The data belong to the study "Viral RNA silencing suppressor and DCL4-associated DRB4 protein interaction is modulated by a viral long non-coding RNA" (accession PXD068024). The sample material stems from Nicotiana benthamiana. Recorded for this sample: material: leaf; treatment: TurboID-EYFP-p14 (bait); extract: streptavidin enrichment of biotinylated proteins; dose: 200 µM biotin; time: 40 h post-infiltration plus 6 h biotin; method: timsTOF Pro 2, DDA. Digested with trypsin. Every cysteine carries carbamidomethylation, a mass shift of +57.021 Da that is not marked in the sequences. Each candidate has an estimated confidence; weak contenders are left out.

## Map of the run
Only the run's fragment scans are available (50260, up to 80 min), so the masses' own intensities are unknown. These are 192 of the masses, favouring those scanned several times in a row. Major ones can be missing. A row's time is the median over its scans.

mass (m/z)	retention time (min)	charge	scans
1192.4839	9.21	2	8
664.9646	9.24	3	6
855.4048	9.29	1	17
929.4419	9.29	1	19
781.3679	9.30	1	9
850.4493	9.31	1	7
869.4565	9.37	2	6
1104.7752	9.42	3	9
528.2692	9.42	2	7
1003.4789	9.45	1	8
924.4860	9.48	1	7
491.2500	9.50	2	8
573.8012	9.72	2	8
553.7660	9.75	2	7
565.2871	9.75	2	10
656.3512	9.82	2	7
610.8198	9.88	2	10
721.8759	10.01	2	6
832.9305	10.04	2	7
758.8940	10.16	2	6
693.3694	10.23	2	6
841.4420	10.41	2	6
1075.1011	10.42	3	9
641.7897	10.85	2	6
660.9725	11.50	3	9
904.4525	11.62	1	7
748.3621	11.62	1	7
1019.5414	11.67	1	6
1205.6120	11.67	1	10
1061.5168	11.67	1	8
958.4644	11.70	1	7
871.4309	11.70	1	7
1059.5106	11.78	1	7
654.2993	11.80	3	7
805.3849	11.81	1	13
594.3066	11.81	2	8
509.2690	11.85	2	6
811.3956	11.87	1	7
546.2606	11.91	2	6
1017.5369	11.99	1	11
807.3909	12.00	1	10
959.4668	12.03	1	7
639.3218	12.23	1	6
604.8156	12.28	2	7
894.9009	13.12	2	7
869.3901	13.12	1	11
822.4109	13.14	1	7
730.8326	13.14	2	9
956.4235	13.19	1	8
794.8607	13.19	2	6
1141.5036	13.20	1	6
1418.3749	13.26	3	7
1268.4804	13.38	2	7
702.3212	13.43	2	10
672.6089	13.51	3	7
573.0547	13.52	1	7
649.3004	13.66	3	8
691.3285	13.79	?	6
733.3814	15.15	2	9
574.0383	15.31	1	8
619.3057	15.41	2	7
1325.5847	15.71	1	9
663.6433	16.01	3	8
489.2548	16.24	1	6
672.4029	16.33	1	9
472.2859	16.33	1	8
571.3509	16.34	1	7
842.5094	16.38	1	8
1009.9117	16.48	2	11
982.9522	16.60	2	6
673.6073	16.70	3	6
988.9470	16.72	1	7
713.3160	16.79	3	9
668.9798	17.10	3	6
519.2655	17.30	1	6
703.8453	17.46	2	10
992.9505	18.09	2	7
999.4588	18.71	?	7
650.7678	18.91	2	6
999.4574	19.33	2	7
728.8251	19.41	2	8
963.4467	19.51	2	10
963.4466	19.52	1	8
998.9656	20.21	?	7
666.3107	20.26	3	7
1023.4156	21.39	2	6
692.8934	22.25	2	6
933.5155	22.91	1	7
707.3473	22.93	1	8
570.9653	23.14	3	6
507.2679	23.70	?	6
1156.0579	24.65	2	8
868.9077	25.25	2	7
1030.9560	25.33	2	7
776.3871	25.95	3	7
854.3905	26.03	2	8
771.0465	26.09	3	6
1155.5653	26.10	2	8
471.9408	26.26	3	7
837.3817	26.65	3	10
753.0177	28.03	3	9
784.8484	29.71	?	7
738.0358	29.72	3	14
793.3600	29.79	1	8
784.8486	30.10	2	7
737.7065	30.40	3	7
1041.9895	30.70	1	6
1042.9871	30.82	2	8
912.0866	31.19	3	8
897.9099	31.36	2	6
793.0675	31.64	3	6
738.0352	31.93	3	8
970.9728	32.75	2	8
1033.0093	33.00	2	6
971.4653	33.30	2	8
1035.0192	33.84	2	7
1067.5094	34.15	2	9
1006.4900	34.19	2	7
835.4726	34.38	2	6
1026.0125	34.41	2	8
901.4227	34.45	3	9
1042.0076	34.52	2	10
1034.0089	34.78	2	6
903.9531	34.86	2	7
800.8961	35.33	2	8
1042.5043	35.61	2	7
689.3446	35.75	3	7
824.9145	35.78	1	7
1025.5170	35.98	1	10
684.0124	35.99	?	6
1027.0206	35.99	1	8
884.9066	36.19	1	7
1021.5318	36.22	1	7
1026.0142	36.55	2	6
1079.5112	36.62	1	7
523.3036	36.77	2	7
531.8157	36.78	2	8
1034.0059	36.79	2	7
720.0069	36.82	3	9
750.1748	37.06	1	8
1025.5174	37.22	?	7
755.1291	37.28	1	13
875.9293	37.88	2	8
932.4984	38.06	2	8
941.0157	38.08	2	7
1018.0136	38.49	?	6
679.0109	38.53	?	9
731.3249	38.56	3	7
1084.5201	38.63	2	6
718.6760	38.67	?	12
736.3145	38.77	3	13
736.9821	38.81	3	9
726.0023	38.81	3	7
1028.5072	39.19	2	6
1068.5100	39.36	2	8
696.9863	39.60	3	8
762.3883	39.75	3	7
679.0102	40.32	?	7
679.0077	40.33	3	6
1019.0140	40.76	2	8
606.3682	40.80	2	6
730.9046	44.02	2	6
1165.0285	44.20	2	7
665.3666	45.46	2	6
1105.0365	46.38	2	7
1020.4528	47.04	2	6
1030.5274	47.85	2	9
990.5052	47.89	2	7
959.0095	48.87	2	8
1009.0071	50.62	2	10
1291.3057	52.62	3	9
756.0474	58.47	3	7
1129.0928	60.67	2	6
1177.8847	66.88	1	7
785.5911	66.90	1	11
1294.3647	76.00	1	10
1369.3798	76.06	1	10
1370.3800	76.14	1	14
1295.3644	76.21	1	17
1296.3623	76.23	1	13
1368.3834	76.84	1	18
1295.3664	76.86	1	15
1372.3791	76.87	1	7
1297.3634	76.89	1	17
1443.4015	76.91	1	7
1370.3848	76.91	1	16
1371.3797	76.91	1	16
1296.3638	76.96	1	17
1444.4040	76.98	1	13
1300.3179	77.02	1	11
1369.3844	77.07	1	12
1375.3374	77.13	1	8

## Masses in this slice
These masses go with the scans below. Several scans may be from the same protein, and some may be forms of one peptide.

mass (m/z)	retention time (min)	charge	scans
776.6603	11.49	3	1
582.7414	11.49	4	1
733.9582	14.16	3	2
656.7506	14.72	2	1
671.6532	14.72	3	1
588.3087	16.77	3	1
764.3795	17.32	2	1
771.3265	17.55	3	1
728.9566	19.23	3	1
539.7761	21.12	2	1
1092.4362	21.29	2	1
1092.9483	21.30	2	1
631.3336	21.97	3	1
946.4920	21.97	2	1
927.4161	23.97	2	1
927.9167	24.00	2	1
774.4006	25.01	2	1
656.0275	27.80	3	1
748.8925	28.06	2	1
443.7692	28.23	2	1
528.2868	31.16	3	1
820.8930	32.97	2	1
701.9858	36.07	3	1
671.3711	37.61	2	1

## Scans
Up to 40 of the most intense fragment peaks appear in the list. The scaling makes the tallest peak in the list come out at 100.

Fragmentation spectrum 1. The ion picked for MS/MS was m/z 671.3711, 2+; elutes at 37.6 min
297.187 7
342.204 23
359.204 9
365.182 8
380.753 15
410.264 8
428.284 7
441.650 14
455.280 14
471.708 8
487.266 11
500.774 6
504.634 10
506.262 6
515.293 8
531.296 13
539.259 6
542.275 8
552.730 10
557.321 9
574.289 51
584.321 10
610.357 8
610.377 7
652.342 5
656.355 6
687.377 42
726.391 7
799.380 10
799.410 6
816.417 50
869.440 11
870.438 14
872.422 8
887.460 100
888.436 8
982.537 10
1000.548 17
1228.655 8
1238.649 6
Peptide call: IDLLAEISQSPR
Certainty: almost certain
Source protein: CCR4-NOT transcription complex subunit 1 isoform X1 (LOC104226614, A0A1U7WQH5, Nicotiana sylvestris)
Assignments:
342.204 b(3)
359.204 y(3)
455.280 b(4)
487.266 y(4)
500.774 y(9)^2
557.321 y(10)^2
574.289 y(5)
687.377 y(6)
799.380 y(7)-17
816.417 y(7)
869.440 y(8)-18
870.438 y(8)-17
887.460 y(8)
982.537 y(9)-18
1000.548 y(9)
1228.655 y(11)

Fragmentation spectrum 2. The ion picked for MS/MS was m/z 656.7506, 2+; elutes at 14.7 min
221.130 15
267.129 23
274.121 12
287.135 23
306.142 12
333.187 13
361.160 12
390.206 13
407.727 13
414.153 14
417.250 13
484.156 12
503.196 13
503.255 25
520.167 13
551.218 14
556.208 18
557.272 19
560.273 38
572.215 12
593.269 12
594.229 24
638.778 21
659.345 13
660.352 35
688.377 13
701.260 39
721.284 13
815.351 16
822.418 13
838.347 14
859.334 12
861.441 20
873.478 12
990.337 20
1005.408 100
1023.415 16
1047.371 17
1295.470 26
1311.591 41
Peptide call: ECPNAECGAGTF
Certainty: more likely than not
Source protein: Ubiquitin-40S ribosomal protein S27a-like (LOC104225033, A0A1U7WCX2, Nicotiana sylvestris), if the peptide is right
Assignments:
267.129 y(2)
287.135 int GAGT
306.142 y(3)-18
484.156 b(4)-17
572.215 b(5)
594.229 y(6)-18
701.260 b(6)
1005.408 y(10)-18
1023.415 y(10)

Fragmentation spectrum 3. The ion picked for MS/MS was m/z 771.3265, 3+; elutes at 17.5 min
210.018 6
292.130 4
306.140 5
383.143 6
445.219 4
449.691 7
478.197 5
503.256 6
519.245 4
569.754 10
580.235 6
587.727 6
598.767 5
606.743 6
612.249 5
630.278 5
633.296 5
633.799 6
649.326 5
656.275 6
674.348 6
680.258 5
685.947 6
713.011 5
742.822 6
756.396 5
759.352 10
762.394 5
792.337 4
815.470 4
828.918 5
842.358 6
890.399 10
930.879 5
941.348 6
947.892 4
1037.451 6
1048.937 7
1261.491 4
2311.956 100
Peptide call: KECPNAECGAGTFMANHFDR
Certainty: highly likely
Source protein: Ubiquitin-40S ribosomal protein S27a-like (LOC104225033, A0A1U7WCX2, Nicotiana sylvestris)
Assignments:
306.140 b(5)-18^2
519.245 y(8)^2
569.754 y(9)^2
587.727 b(11)^2
612.249 b(5)-17
633.799 y(11)^2
759.352 y(6)
842.358 y(15)^2
890.399 y(7)
947.892 y(17)^2
1037.451 y(8)
2311.956 precursor

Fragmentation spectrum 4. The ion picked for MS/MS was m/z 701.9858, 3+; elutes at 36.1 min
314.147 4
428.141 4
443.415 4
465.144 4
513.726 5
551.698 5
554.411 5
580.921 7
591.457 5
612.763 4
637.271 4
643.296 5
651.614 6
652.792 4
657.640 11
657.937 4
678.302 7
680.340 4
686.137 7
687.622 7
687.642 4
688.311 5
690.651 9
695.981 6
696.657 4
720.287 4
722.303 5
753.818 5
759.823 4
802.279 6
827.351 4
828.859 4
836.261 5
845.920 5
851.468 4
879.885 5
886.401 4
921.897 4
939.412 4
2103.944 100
Peptide call: unidentified

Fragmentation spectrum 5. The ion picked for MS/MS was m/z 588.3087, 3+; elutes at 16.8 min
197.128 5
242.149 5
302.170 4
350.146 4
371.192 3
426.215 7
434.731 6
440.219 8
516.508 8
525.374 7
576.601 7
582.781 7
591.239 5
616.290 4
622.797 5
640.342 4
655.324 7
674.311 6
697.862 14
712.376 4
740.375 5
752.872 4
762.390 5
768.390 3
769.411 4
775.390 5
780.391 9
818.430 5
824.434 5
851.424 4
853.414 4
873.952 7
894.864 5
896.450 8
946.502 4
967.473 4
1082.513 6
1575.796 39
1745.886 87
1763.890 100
Peptide call: QLQDGRTLADYNIQK
Certainty: about even
Source protein: a variant or close relative of Ubiquitin-40S ribosomal protein S27a-like (LOC104225033, A0A1U7WCX2, Nicotiana sylvestris), if the peptide is right
Assignments:
242.149 b(2)
426.215 y(7)^2
622.797 b(11)-17^2
752.872 y(13)-17^2
762.390 y(6)-18
780.391 y(6)
851.424 y(7)
946.502 y(8)-18

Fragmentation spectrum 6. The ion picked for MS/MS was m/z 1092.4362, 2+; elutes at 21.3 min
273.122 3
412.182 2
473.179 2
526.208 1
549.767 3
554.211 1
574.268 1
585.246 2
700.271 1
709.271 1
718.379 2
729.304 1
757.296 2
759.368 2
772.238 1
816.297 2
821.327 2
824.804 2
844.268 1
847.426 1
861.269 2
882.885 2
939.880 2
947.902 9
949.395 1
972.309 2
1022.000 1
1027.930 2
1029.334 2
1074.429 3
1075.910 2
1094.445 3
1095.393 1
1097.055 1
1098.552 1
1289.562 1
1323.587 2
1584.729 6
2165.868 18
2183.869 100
Peptide call: ECPNAECGAGTFMANHFDR
Certainty: highly likely
Source protein: Ubiquitin-40S ribosomal protein S27a-like (LOC104225033, A0A1U7WCX2, Nicotiana sylvestris)
Assignments:
273.122 y(2)-17
554.211 b(5)-18
574.268 y(4)
759.368 y(6)
844.268 b(7)-17
947.902 y(17)^2
972.309 b(9)-17
1027.930 y(18)^2
1029.334 b(10)-17
1323.587 y(12)
2183.869 precursor

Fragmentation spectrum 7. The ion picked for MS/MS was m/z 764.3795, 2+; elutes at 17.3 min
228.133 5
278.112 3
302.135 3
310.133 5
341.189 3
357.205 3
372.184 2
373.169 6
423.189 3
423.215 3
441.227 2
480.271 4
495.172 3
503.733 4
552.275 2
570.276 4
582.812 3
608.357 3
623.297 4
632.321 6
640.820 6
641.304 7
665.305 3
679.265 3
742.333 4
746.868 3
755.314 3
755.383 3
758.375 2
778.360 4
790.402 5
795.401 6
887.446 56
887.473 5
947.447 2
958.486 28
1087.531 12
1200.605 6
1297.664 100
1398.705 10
Peptide call: ETPIEAPASEIQDK
Certainty: almost certain
Source protein: CCR4-NOT transcription complex subunit 1 isoform X1 (LOC104226614, A0A1U7WQH5, Nicotiana sylvestris)
Assignments:
372.184 y(3)-18
373.169 y(3)-17
441.227 b(4)
552.275 b(5)-18
570.276 b(5)
623.297 b(6)-18
632.321 y(5)
640.820 y(12)-17^2
641.304 b(6)
755.383 precursor-18^2
790.402 y(7)
887.446 y(8)
958.486 y(9)
1087.531 y(10)
1200.605 y(11)
1297.664 y(12)
1398.705 y(13)

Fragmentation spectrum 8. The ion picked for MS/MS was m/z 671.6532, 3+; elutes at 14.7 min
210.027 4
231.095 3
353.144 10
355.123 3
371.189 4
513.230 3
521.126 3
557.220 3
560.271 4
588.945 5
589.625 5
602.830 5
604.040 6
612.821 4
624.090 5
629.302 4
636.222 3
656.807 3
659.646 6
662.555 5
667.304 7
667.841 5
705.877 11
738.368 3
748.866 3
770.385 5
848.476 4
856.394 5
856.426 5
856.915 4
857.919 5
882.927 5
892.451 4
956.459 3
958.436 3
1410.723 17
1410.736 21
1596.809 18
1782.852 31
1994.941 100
Peptide call: ETADGESVDDKEYWLKK
Certainty: highly likely
Source protein: Factor of DNA methylation 1-like (LOC107807185, A0AC58SQR8, Nicotiana tabacum)
Assignments:
231.095 b(2)
612.821 y(9)^2
705.877 y(11)^2
770.385 y(12)^2
848.476 y(6)-18
856.426 y(14)^2
882.927 y(15)-18^2
1410.723 y(11)
1596.809 y(13)
1782.852 y(15)

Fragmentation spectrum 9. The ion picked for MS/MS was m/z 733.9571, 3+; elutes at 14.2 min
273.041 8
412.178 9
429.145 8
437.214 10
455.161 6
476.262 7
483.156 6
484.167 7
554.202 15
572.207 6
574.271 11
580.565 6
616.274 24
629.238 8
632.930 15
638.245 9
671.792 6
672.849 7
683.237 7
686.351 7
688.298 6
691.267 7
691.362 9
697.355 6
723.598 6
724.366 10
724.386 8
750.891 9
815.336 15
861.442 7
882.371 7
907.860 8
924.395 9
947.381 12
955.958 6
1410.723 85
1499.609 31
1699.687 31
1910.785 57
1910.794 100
Peptide call: ECPNAECGAGTFM(ox)ANHFDR
Certainty: highly likely
Source protein: Ubiquitin-40S ribosomal protein S27a-like (LOC104225033, A0A1U7WCX2, Nicotiana sylvestris)
Assignments:
412.178 int PNAE
437.214 y(3)
554.202 b(5)-18
572.207 b(5)
574.271 y(4)
683.237 b(6)-18
947.381 y(17)-17^2
1499.609 y(13)
1699.687 y(15)
1910.794 y(17)

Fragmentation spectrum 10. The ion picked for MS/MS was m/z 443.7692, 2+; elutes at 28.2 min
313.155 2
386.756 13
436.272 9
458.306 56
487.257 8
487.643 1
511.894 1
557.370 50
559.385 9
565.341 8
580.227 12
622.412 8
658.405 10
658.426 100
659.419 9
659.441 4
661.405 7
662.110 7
Peptide call: DITVGLIR
Certainty: more likely than not
Source protein: CCR4-NOT transcription complex subunit 1 isoform X1 (LOC104226614, A0A1U7WQH5, Nicotiana sylvestris), if the peptide is right
Assignments:
458.306 y(4)
557.370 y(5)
658.426 y(6)

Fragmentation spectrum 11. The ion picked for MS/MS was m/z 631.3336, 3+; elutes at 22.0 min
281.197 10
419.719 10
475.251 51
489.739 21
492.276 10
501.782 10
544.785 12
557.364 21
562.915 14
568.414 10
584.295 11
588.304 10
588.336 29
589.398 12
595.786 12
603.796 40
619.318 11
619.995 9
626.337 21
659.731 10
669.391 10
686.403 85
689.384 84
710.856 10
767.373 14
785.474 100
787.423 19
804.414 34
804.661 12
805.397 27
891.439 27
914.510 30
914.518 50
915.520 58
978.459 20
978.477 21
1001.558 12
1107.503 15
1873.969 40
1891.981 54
Peptide call: KTITLEVESSDTIDNVK
Certainty: almost certain
Source protein: Ubiquitin-40S ribosomal protein S27a-like (LOC104225033, A0A1U7WCX2, Nicotiana sylvestris) (or a close relative)
Assignments:
475.251 y(4)
489.739 y(9)^2
492.276 b(9)-18^2
544.785 b(10)^2
557.364 b(5)
588.336 y(5)
603.796 y(11)^2
669.391 b(6)-17
686.403 b(6)
689.384 y(6)
785.474 b(7)
804.414 y(7)
891.439 y(8)
914.518 b(8)
915.520 b(8) isotope
978.477 y(9)
1001.558 b(9)
1107.503 y(10)
1891.981 precursor

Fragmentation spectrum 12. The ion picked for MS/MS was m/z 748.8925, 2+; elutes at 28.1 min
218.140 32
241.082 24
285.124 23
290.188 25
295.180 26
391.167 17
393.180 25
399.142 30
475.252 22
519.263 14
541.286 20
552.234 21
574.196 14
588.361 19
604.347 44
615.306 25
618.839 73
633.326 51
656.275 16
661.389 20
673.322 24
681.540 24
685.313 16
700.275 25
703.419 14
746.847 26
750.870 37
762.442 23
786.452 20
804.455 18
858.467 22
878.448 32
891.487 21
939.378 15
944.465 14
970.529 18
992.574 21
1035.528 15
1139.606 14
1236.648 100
Peptide call: M(ox)IPFTSTVSTQIR
Certainty: highly likely
Source protein: CCR4-NOT transcription complex subunit 1 isoform X1 (LOC104226614, A0A1U7WQH5, Nicotiana sylvestris)
Assignments:
604.347 y(5)
618.839 y(11)^2
633.326 int PFTSTV
703.419 y(6)
786.452 y(7)-18
804.455 y(7)
891.487 y(8)
1139.606 y(10)
1236.648 y(11)

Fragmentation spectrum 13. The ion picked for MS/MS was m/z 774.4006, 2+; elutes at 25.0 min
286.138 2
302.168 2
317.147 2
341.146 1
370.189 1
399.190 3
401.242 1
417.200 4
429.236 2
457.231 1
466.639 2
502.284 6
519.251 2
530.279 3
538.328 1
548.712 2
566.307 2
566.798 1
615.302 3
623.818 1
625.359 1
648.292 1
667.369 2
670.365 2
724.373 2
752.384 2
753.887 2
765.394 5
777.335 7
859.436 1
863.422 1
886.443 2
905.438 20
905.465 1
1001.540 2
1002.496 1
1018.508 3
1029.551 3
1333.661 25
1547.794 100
Peptide call: TISDLIKEETQDR
Certainty: almost certain
Source protein: Factor of DNA methylation 1-like (LOC107807185, A0AC58SQR8, Nicotiana tabacum)
Assignments:
302.168 b(3)
399.190 b(4)-18
417.200 b(4)
429.236 int ISDL
502.284 a(5)
519.251 y(4)
530.279 b(5)
566.307 y(9)^2
615.302 y(10)-17^2
623.818 y(10)^2
625.359 b(6)-18
648.292 y(5)
765.394 precursor-18^2
777.335 y(6)
905.438 y(7)
1018.508 y(8)
1029.551 b(9)
1333.661 y(11)
1547.794 precursor

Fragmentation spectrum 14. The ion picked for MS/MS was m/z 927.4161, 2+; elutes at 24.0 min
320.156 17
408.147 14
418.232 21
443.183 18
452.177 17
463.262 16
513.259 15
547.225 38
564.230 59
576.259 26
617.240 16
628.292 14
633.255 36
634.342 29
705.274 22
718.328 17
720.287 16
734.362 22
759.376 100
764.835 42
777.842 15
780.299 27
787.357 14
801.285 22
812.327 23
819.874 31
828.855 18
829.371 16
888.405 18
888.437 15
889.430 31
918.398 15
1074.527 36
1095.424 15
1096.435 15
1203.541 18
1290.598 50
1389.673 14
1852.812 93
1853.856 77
Peptide call: EDYGVSESVEPDPAGFR
Certainty: highly likely
Source protein: CCR4-NOT transcription complex subunit 1 isoform X1 (LOC104226614, A0A1U7WQH5, Nicotiana sylvestris)
Assignments:
408.147 b(3)
564.230 b(5)
633.255 b(6)-18
759.376 y(7)
780.299 b(7)
888.405 y(8)
918.398 precursor-18^2
1074.527 y(10)
1203.541 y(11)
1290.598 y(12)
1389.673 y(13)

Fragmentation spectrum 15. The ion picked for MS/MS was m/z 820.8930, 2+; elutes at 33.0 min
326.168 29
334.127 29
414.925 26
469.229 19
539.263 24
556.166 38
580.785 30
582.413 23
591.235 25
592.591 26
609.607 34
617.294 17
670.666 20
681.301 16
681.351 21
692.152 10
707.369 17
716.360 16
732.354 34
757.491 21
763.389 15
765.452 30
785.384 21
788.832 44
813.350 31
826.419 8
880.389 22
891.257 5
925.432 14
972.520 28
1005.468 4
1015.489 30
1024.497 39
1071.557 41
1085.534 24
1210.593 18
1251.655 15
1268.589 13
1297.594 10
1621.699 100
Peptide call: ELTSWVIYSEEER
Certainty: highly likely
Source protein: CCR4-NOT transcription complex subunit 1 isoform X1 (LOC104226614, A0A1U7WQH5, Nicotiana sylvestris)
Assignments:
326.168 b(3)-18
617.294 b(5)
716.360 b(6)
925.432 y(7)
1024.497 y(8)
1210.593 y(9)
1297.594 y(10)

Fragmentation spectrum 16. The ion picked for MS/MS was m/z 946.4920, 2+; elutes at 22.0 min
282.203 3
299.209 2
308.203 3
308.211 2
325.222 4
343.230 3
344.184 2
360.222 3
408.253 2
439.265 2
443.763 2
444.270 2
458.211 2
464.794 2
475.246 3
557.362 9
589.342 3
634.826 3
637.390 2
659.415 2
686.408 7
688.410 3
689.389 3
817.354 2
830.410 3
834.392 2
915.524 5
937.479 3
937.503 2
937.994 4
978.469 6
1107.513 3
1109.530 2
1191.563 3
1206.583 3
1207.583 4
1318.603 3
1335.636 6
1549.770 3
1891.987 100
Same neutral mass as scan 11, in a different charge state and at about the same time. Recurring here: that scan's b(5), b(6), y(4), y(6), y(9) and y(10).
Peptide call: KTITLEVESSDTIDNVK
Certainty: almost certain
Source protein: Ubiquitin-40S ribosomal protein S27a-like (LOC104225033, A0A1U7WCX2, Nicotiana sylvestris) (or a close relative)
Assignments:
325.222 b(3)-18
343.230 b(3)
360.222 y(3)
475.246 y(4)
557.362 b(5)
686.408 b(6)
689.389 y(6)
937.503 precursor-18^2
937.994 precursor-17^2
978.469 y(9)
1107.513 y(10)
1206.583 y(11)
1207.583 y(11) isotope
1318.603 y(12)-17
1335.636 y(12)
1549.770 y(14)
1891.987 precursor

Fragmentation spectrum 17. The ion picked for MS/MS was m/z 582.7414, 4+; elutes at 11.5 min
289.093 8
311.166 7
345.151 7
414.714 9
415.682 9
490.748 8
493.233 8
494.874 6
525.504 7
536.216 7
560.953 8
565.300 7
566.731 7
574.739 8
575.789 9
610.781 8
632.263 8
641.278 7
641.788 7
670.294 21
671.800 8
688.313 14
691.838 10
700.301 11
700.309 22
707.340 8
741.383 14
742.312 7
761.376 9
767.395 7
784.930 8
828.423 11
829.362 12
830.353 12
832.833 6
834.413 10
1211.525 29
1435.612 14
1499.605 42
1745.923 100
Peptide call: KECPNAECGAGTFM(ox)ANHFDR
Certainty: highly likely
Source protein: Ubiquitin-40S ribosomal protein S27a-like (LOC104225033, A0A1U7WCX2, Nicotiana sylvestris)
Assignments:
641.788 y(11)^2
670.294 y(12)^2
688.313 y(5)
700.309 b(6)
742.312 y(6)-17
829.362 b(7)
1211.525 y(10)
1435.612 y(13)-64
1499.605 y(13)

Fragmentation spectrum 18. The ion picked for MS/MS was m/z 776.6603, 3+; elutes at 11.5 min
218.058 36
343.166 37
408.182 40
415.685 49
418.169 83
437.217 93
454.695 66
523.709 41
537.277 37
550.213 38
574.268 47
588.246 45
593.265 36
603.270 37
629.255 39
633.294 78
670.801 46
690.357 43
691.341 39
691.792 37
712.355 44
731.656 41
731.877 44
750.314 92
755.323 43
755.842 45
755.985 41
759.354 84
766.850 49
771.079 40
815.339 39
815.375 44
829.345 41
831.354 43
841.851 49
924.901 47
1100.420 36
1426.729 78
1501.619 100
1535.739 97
Peptide call: KECPNAECGAGTFM(ox)ANHFDR
Certainty: highly likely
Source protein: Ubiquitin-40S ribosomal protein S27a-like (LOC104225033, A0A1U7WCX2, Nicotiana sylvestris)
Assignments:
418.169 b(3)
437.217 y(3)
523.709 b(9)^2
550.213 b(10)-18^2
574.268 y(4)
629.255 b(12)-18^2
750.314 y(13)^2
755.323 precursor-64^3
759.354 y(6)
829.345 b(7)
841.851 y(15)-17^2
1100.420 y(19)^2

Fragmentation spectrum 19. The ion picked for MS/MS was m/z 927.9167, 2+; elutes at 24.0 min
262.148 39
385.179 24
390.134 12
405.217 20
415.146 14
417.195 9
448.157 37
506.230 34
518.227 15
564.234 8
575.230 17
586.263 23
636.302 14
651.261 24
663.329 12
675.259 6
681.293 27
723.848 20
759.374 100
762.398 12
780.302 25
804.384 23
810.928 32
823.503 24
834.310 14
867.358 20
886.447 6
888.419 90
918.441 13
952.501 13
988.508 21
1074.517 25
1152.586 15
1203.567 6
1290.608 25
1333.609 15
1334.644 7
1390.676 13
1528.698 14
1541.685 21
Peptide call: EDYGVSESVEPDPAGFR selected as M+1
Certainty: highly likely
Source protein: CCR4-NOT transcription complex subunit 1 isoform X1 (LOC104226614, A0A1U7WQH5, Nicotiana sylvestris)
Assignments:
390.134 b(3)-18
564.234 b(5)
651.261 b(6)
723.848 y(14)^2
759.374 y(7)
780.302 b(7)
888.419 y(8)
1074.517 y(10)
1203.567 y(11)
1290.608 y(12)

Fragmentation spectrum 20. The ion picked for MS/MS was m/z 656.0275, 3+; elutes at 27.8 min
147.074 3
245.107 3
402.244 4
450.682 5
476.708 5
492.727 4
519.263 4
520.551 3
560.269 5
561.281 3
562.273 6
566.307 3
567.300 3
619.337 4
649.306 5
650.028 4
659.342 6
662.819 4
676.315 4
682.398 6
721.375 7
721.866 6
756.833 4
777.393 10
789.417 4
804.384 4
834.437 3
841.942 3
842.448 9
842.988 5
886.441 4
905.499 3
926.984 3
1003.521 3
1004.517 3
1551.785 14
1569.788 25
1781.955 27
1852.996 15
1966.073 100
Peptide call: LAVLQFYKVDDSGKVQR
Certainty: almost certain
Source protein: Ubiquitin-40S ribosomal protein S27a-like (LOC104225033, A0A1U7WCX2, Nicotiana sylvestris)
Assignments:
402.244 y(3)
566.307 y(10)^2
650.028 precursor-18^3
721.375 y(12)^2
789.417 y(7)
841.942 y(14)^2
886.441 y(8)-18
926.984 y(16)^2
1003.521 y(9)
1004.517 y(9) isotope
1551.785 y(13)-18
1569.788 y(13)
1781.955 y(15)
1852.996 y(16)
1966.073 precursor

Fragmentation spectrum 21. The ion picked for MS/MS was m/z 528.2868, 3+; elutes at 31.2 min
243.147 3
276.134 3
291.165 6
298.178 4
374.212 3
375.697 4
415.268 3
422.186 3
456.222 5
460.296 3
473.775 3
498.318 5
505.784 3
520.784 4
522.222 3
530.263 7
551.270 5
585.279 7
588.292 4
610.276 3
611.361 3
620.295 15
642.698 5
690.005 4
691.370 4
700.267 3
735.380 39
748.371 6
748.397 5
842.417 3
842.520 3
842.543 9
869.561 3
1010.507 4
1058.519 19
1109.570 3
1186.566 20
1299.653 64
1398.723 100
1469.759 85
Relative to scan 20, the neutral mass is about 383.22 Da lighter. Moved by the same mass, divided by the ion's charge: that scan's y(9) to 620.295 (y(6) here), y(13) to 1186.566 (y(10) here), y(15) to 1398.723 (y(12) here), y(16) to 1469.759 (y(13) here), y(16)^2 to 735.380 (y(13)^2 here).
Peptide call: LAVLQFYKVDDSGK
Certainty: almost certain
Source protein: Ubiquitin-40S ribosomal protein S27a-like (LOC104225033, A0A1U7WCX2, Nicotiana sylvestris)
Assignments:
276.134 int QF
291.165 y(3)
456.222 y(8)^2
473.775 b(8)-17^2
585.279 y(10)-17^2
620.295 y(6)
735.380 y(13)^2
748.371 y(7)
1058.519 y(9)
1186.566 y(10)
1299.653 y(11)
1398.723 y(12)
1469.759 y(13)

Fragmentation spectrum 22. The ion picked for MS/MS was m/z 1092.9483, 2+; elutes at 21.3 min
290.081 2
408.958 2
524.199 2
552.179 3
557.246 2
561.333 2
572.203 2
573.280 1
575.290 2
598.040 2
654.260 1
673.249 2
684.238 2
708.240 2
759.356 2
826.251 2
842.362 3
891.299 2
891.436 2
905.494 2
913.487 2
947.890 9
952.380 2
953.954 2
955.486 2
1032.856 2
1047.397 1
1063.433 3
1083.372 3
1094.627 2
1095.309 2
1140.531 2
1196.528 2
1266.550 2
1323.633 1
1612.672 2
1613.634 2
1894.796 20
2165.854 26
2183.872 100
Peptide call: ECPNAECGAGTFMANHFDR selected as M+1
Certainty: more likely than not
Source protein: Ubiquitin-40S ribosomal protein S27a-like (LOC104225033, A0A1U7WCX2, Nicotiana sylvestris), if the peptide is right
Assignments:
290.081 b(2)
557.246 y(4)-17
572.203 b(5)
684.238 b(6)-17
759.356 y(6)
842.362 y(15)^2
947.890 y(17)^2
1266.550 y(11)
1612.672 y(14)
1894.796 y(17)
2183.872 precursor

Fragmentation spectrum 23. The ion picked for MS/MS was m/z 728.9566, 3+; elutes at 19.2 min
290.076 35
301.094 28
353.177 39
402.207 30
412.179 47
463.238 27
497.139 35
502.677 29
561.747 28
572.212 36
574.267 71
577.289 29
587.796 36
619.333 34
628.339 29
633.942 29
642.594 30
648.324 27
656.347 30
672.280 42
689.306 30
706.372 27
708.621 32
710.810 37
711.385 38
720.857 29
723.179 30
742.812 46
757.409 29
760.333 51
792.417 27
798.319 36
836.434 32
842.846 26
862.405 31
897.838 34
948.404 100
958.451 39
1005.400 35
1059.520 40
Peptide call: ECPNAECGAGTFMAN(deam)HFDR
Certainty: highly likely
Source protein: Ubiquitin-40S ribosomal protein S27a-like (LOC104225033, A0A1U7WCX2, Nicotiana sylvestris)
Assignments:
290.076 b(2)
412.179 int PNAE
561.747 y(9)-17^2
572.212 b(5)
574.267 y(4)
672.280 y(5)-17
689.306 y(5)
742.812 y(13)^2
760.333 y(6)
798.319 y(14)-18^2
842.846 y(15)^2
948.404 y(17)^2

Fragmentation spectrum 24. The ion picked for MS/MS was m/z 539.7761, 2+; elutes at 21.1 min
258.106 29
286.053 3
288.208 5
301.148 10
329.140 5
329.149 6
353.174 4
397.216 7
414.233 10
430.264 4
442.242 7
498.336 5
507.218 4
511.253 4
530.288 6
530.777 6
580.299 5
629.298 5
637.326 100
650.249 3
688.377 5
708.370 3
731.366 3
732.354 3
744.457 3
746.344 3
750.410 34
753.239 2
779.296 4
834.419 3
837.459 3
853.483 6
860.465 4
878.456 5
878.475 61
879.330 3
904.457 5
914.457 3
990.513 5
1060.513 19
Peptide call: AEGAIGEYLR
Certainty: almost certain
Source protein: Factor of DNA methylation 1-like (LOC107807185, A0AC58SQR8, Nicotiana tabacum)
Assignments:
258.106 b(3)
288.208 y(2)
301.148 a(4)
329.149 b(4)
530.777 precursor-18^2
580.299 y(4)
637.326 y(5)
750.410 y(6)
860.465 y(8)-18
878.475 y(8)
904.457 b(9)

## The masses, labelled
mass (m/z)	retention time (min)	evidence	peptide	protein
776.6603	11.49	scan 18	KECPNAECGAGTFM(ox)ANHFDR	Ubiquitin-40S ribosomal protein S27a-like (A0A1U7WCX2)
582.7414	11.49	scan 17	KECPNAECGAGTFM(ox)ANHFDR	Ubiquitin-40S ribosomal protein S27a-like (A0A1U7WCX2)
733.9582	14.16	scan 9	ECPNAECGAGTFM(ox)ANHFDR	Ubiquitin-40S ribosomal protein S27a-like (A0A1U7WCX2)
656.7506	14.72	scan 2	ECPNAECGAGTF (uncertain)	Ubiquitin-40S ribosomal protein S27a-like (A0A1U7WCX2), if the peptide is right
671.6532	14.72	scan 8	ETADGESVDDKEYWLKK	Factor of DNA methylation 1-like (A0AC58SQR8)
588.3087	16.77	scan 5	QLQDGRTLADYNIQK (uncertain)	a variant or close relative of Ubiquitin-40S ribosomal protein S27a-like (A0A1U7WCX2), if the peptide is right
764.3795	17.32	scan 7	ETPIEAPASEIQDK	CCR4-NOT transcription complex subunit 1 isoform X1 (A0A1U7WQH5)
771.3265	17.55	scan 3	KECPNAECGAGTFMANHFDR	Ubiquitin-40S ribosomal protein S27a-like (A0A1U7WCX2)
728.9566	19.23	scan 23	ECPNAECGAGTFMAN(deam)HFDR	Ubiquitin-40S ribosomal protein S27a-like (A0A1U7WCX2)
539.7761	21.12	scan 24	AEGAIGEYLR	Factor of DNA methylation 1-like (A0AC58SQR8)
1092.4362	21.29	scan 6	ECPNAECGAGTFMANHFDR	Ubiquitin-40S ribosomal protein S27a-like (A0A1U7WCX2)
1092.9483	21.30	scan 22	ECPNAECGAGTFMANHFDR selected as M+1 (uncertain)	Ubiquitin-40S ribosomal protein S27a-like (A0A1U7WCX2), if the peptide is right
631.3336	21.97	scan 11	KTITLEVESSDTIDNVK	Ubiquitin-40S ribosomal protein S27a-like (A0A1U7WCX2) (or a close relative)
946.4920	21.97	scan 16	KTITLEVESSDTIDNVK	Ubiquitin-40S ribosomal protein S27a-like (A0A1U7WCX2) (or a close relative)
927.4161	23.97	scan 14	EDYGVSESVEPDPAGFR	CCR4-NOT transcription complex subunit 1 isoform X1 (A0A1U7WQH5)
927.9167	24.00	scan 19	EDYGVSESVEPDPAGFR selected as M+1	CCR4-NOT transcription complex subunit 1 isoform X1 (A0A1U7WQH5)
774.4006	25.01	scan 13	TISDLIKEETQDR	Factor of DNA methylation 1-like (A0AC58SQR8)
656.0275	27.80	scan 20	LAVLQFYKVDDSGKVQR	Ubiquitin-40S ribosomal protein S27a-like (A0A1U7WCX2)
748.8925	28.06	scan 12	M(ox)IPFTSTVSTQIR	CCR4-NOT transcription complex subunit 1 isoform X1 (A0A1U7WQH5)
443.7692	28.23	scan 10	DITVGLIR (uncertain)	CCR4-NOT transcription complex subunit 1 isoform X1 (A0A1U7WQH5), if the peptide is right
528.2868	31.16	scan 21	LAVLQFYKVDDSGK	Ubiquitin-40S ribosomal protein S27a-like (A0A1U7WCX2)
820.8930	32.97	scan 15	ELTSWVIYSEEER	CCR4-NOT transcription complex subunit 1 isoform X1 (A0A1U7WQH5)
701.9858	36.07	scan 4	unknown	-
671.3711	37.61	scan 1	IDLLAEISQSPR	CCR4-NOT transcription complex subunit 1 isoform X1 (A0A1U7WQH5)

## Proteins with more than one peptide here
- Scans 1, 7, 12, 14, 15 and 19: 5 peptides of CCR4-NOT transcription complex subunit 1 isoform X1 (LOC104226614, A0A1U7WQH5, Nicotiana sylvestris). These scans cover residues 1-13, 962-975, 1730-1742, 1867-1883 and 2178-2189 of its 2418 residues. Scan 10 may belong here too.
- Scans 3, 6, 9, 11, 16, 17, 18, 20, 21 and 23: 5 peptides of Ubiquitin-40S ribosomal protein S27a-like (LOC104225033, A0A1U7WCX2, Nicotiana sylvestris). These scans cover residues 11-27, 100-116 and 119-138 of its 156 residues. 1 of the peptides could also come from a close relative. Scans 2, 5 and 22 may belong here too.
- Scans 8, 13 and 24: 3 peptides of Factor of DNA methylation 1-like (LOC107807185, A0AC58SQR8, Nicotiana tabacum). These scans cover residues 129-145, 221-230 and 237-249 of its 632 residues.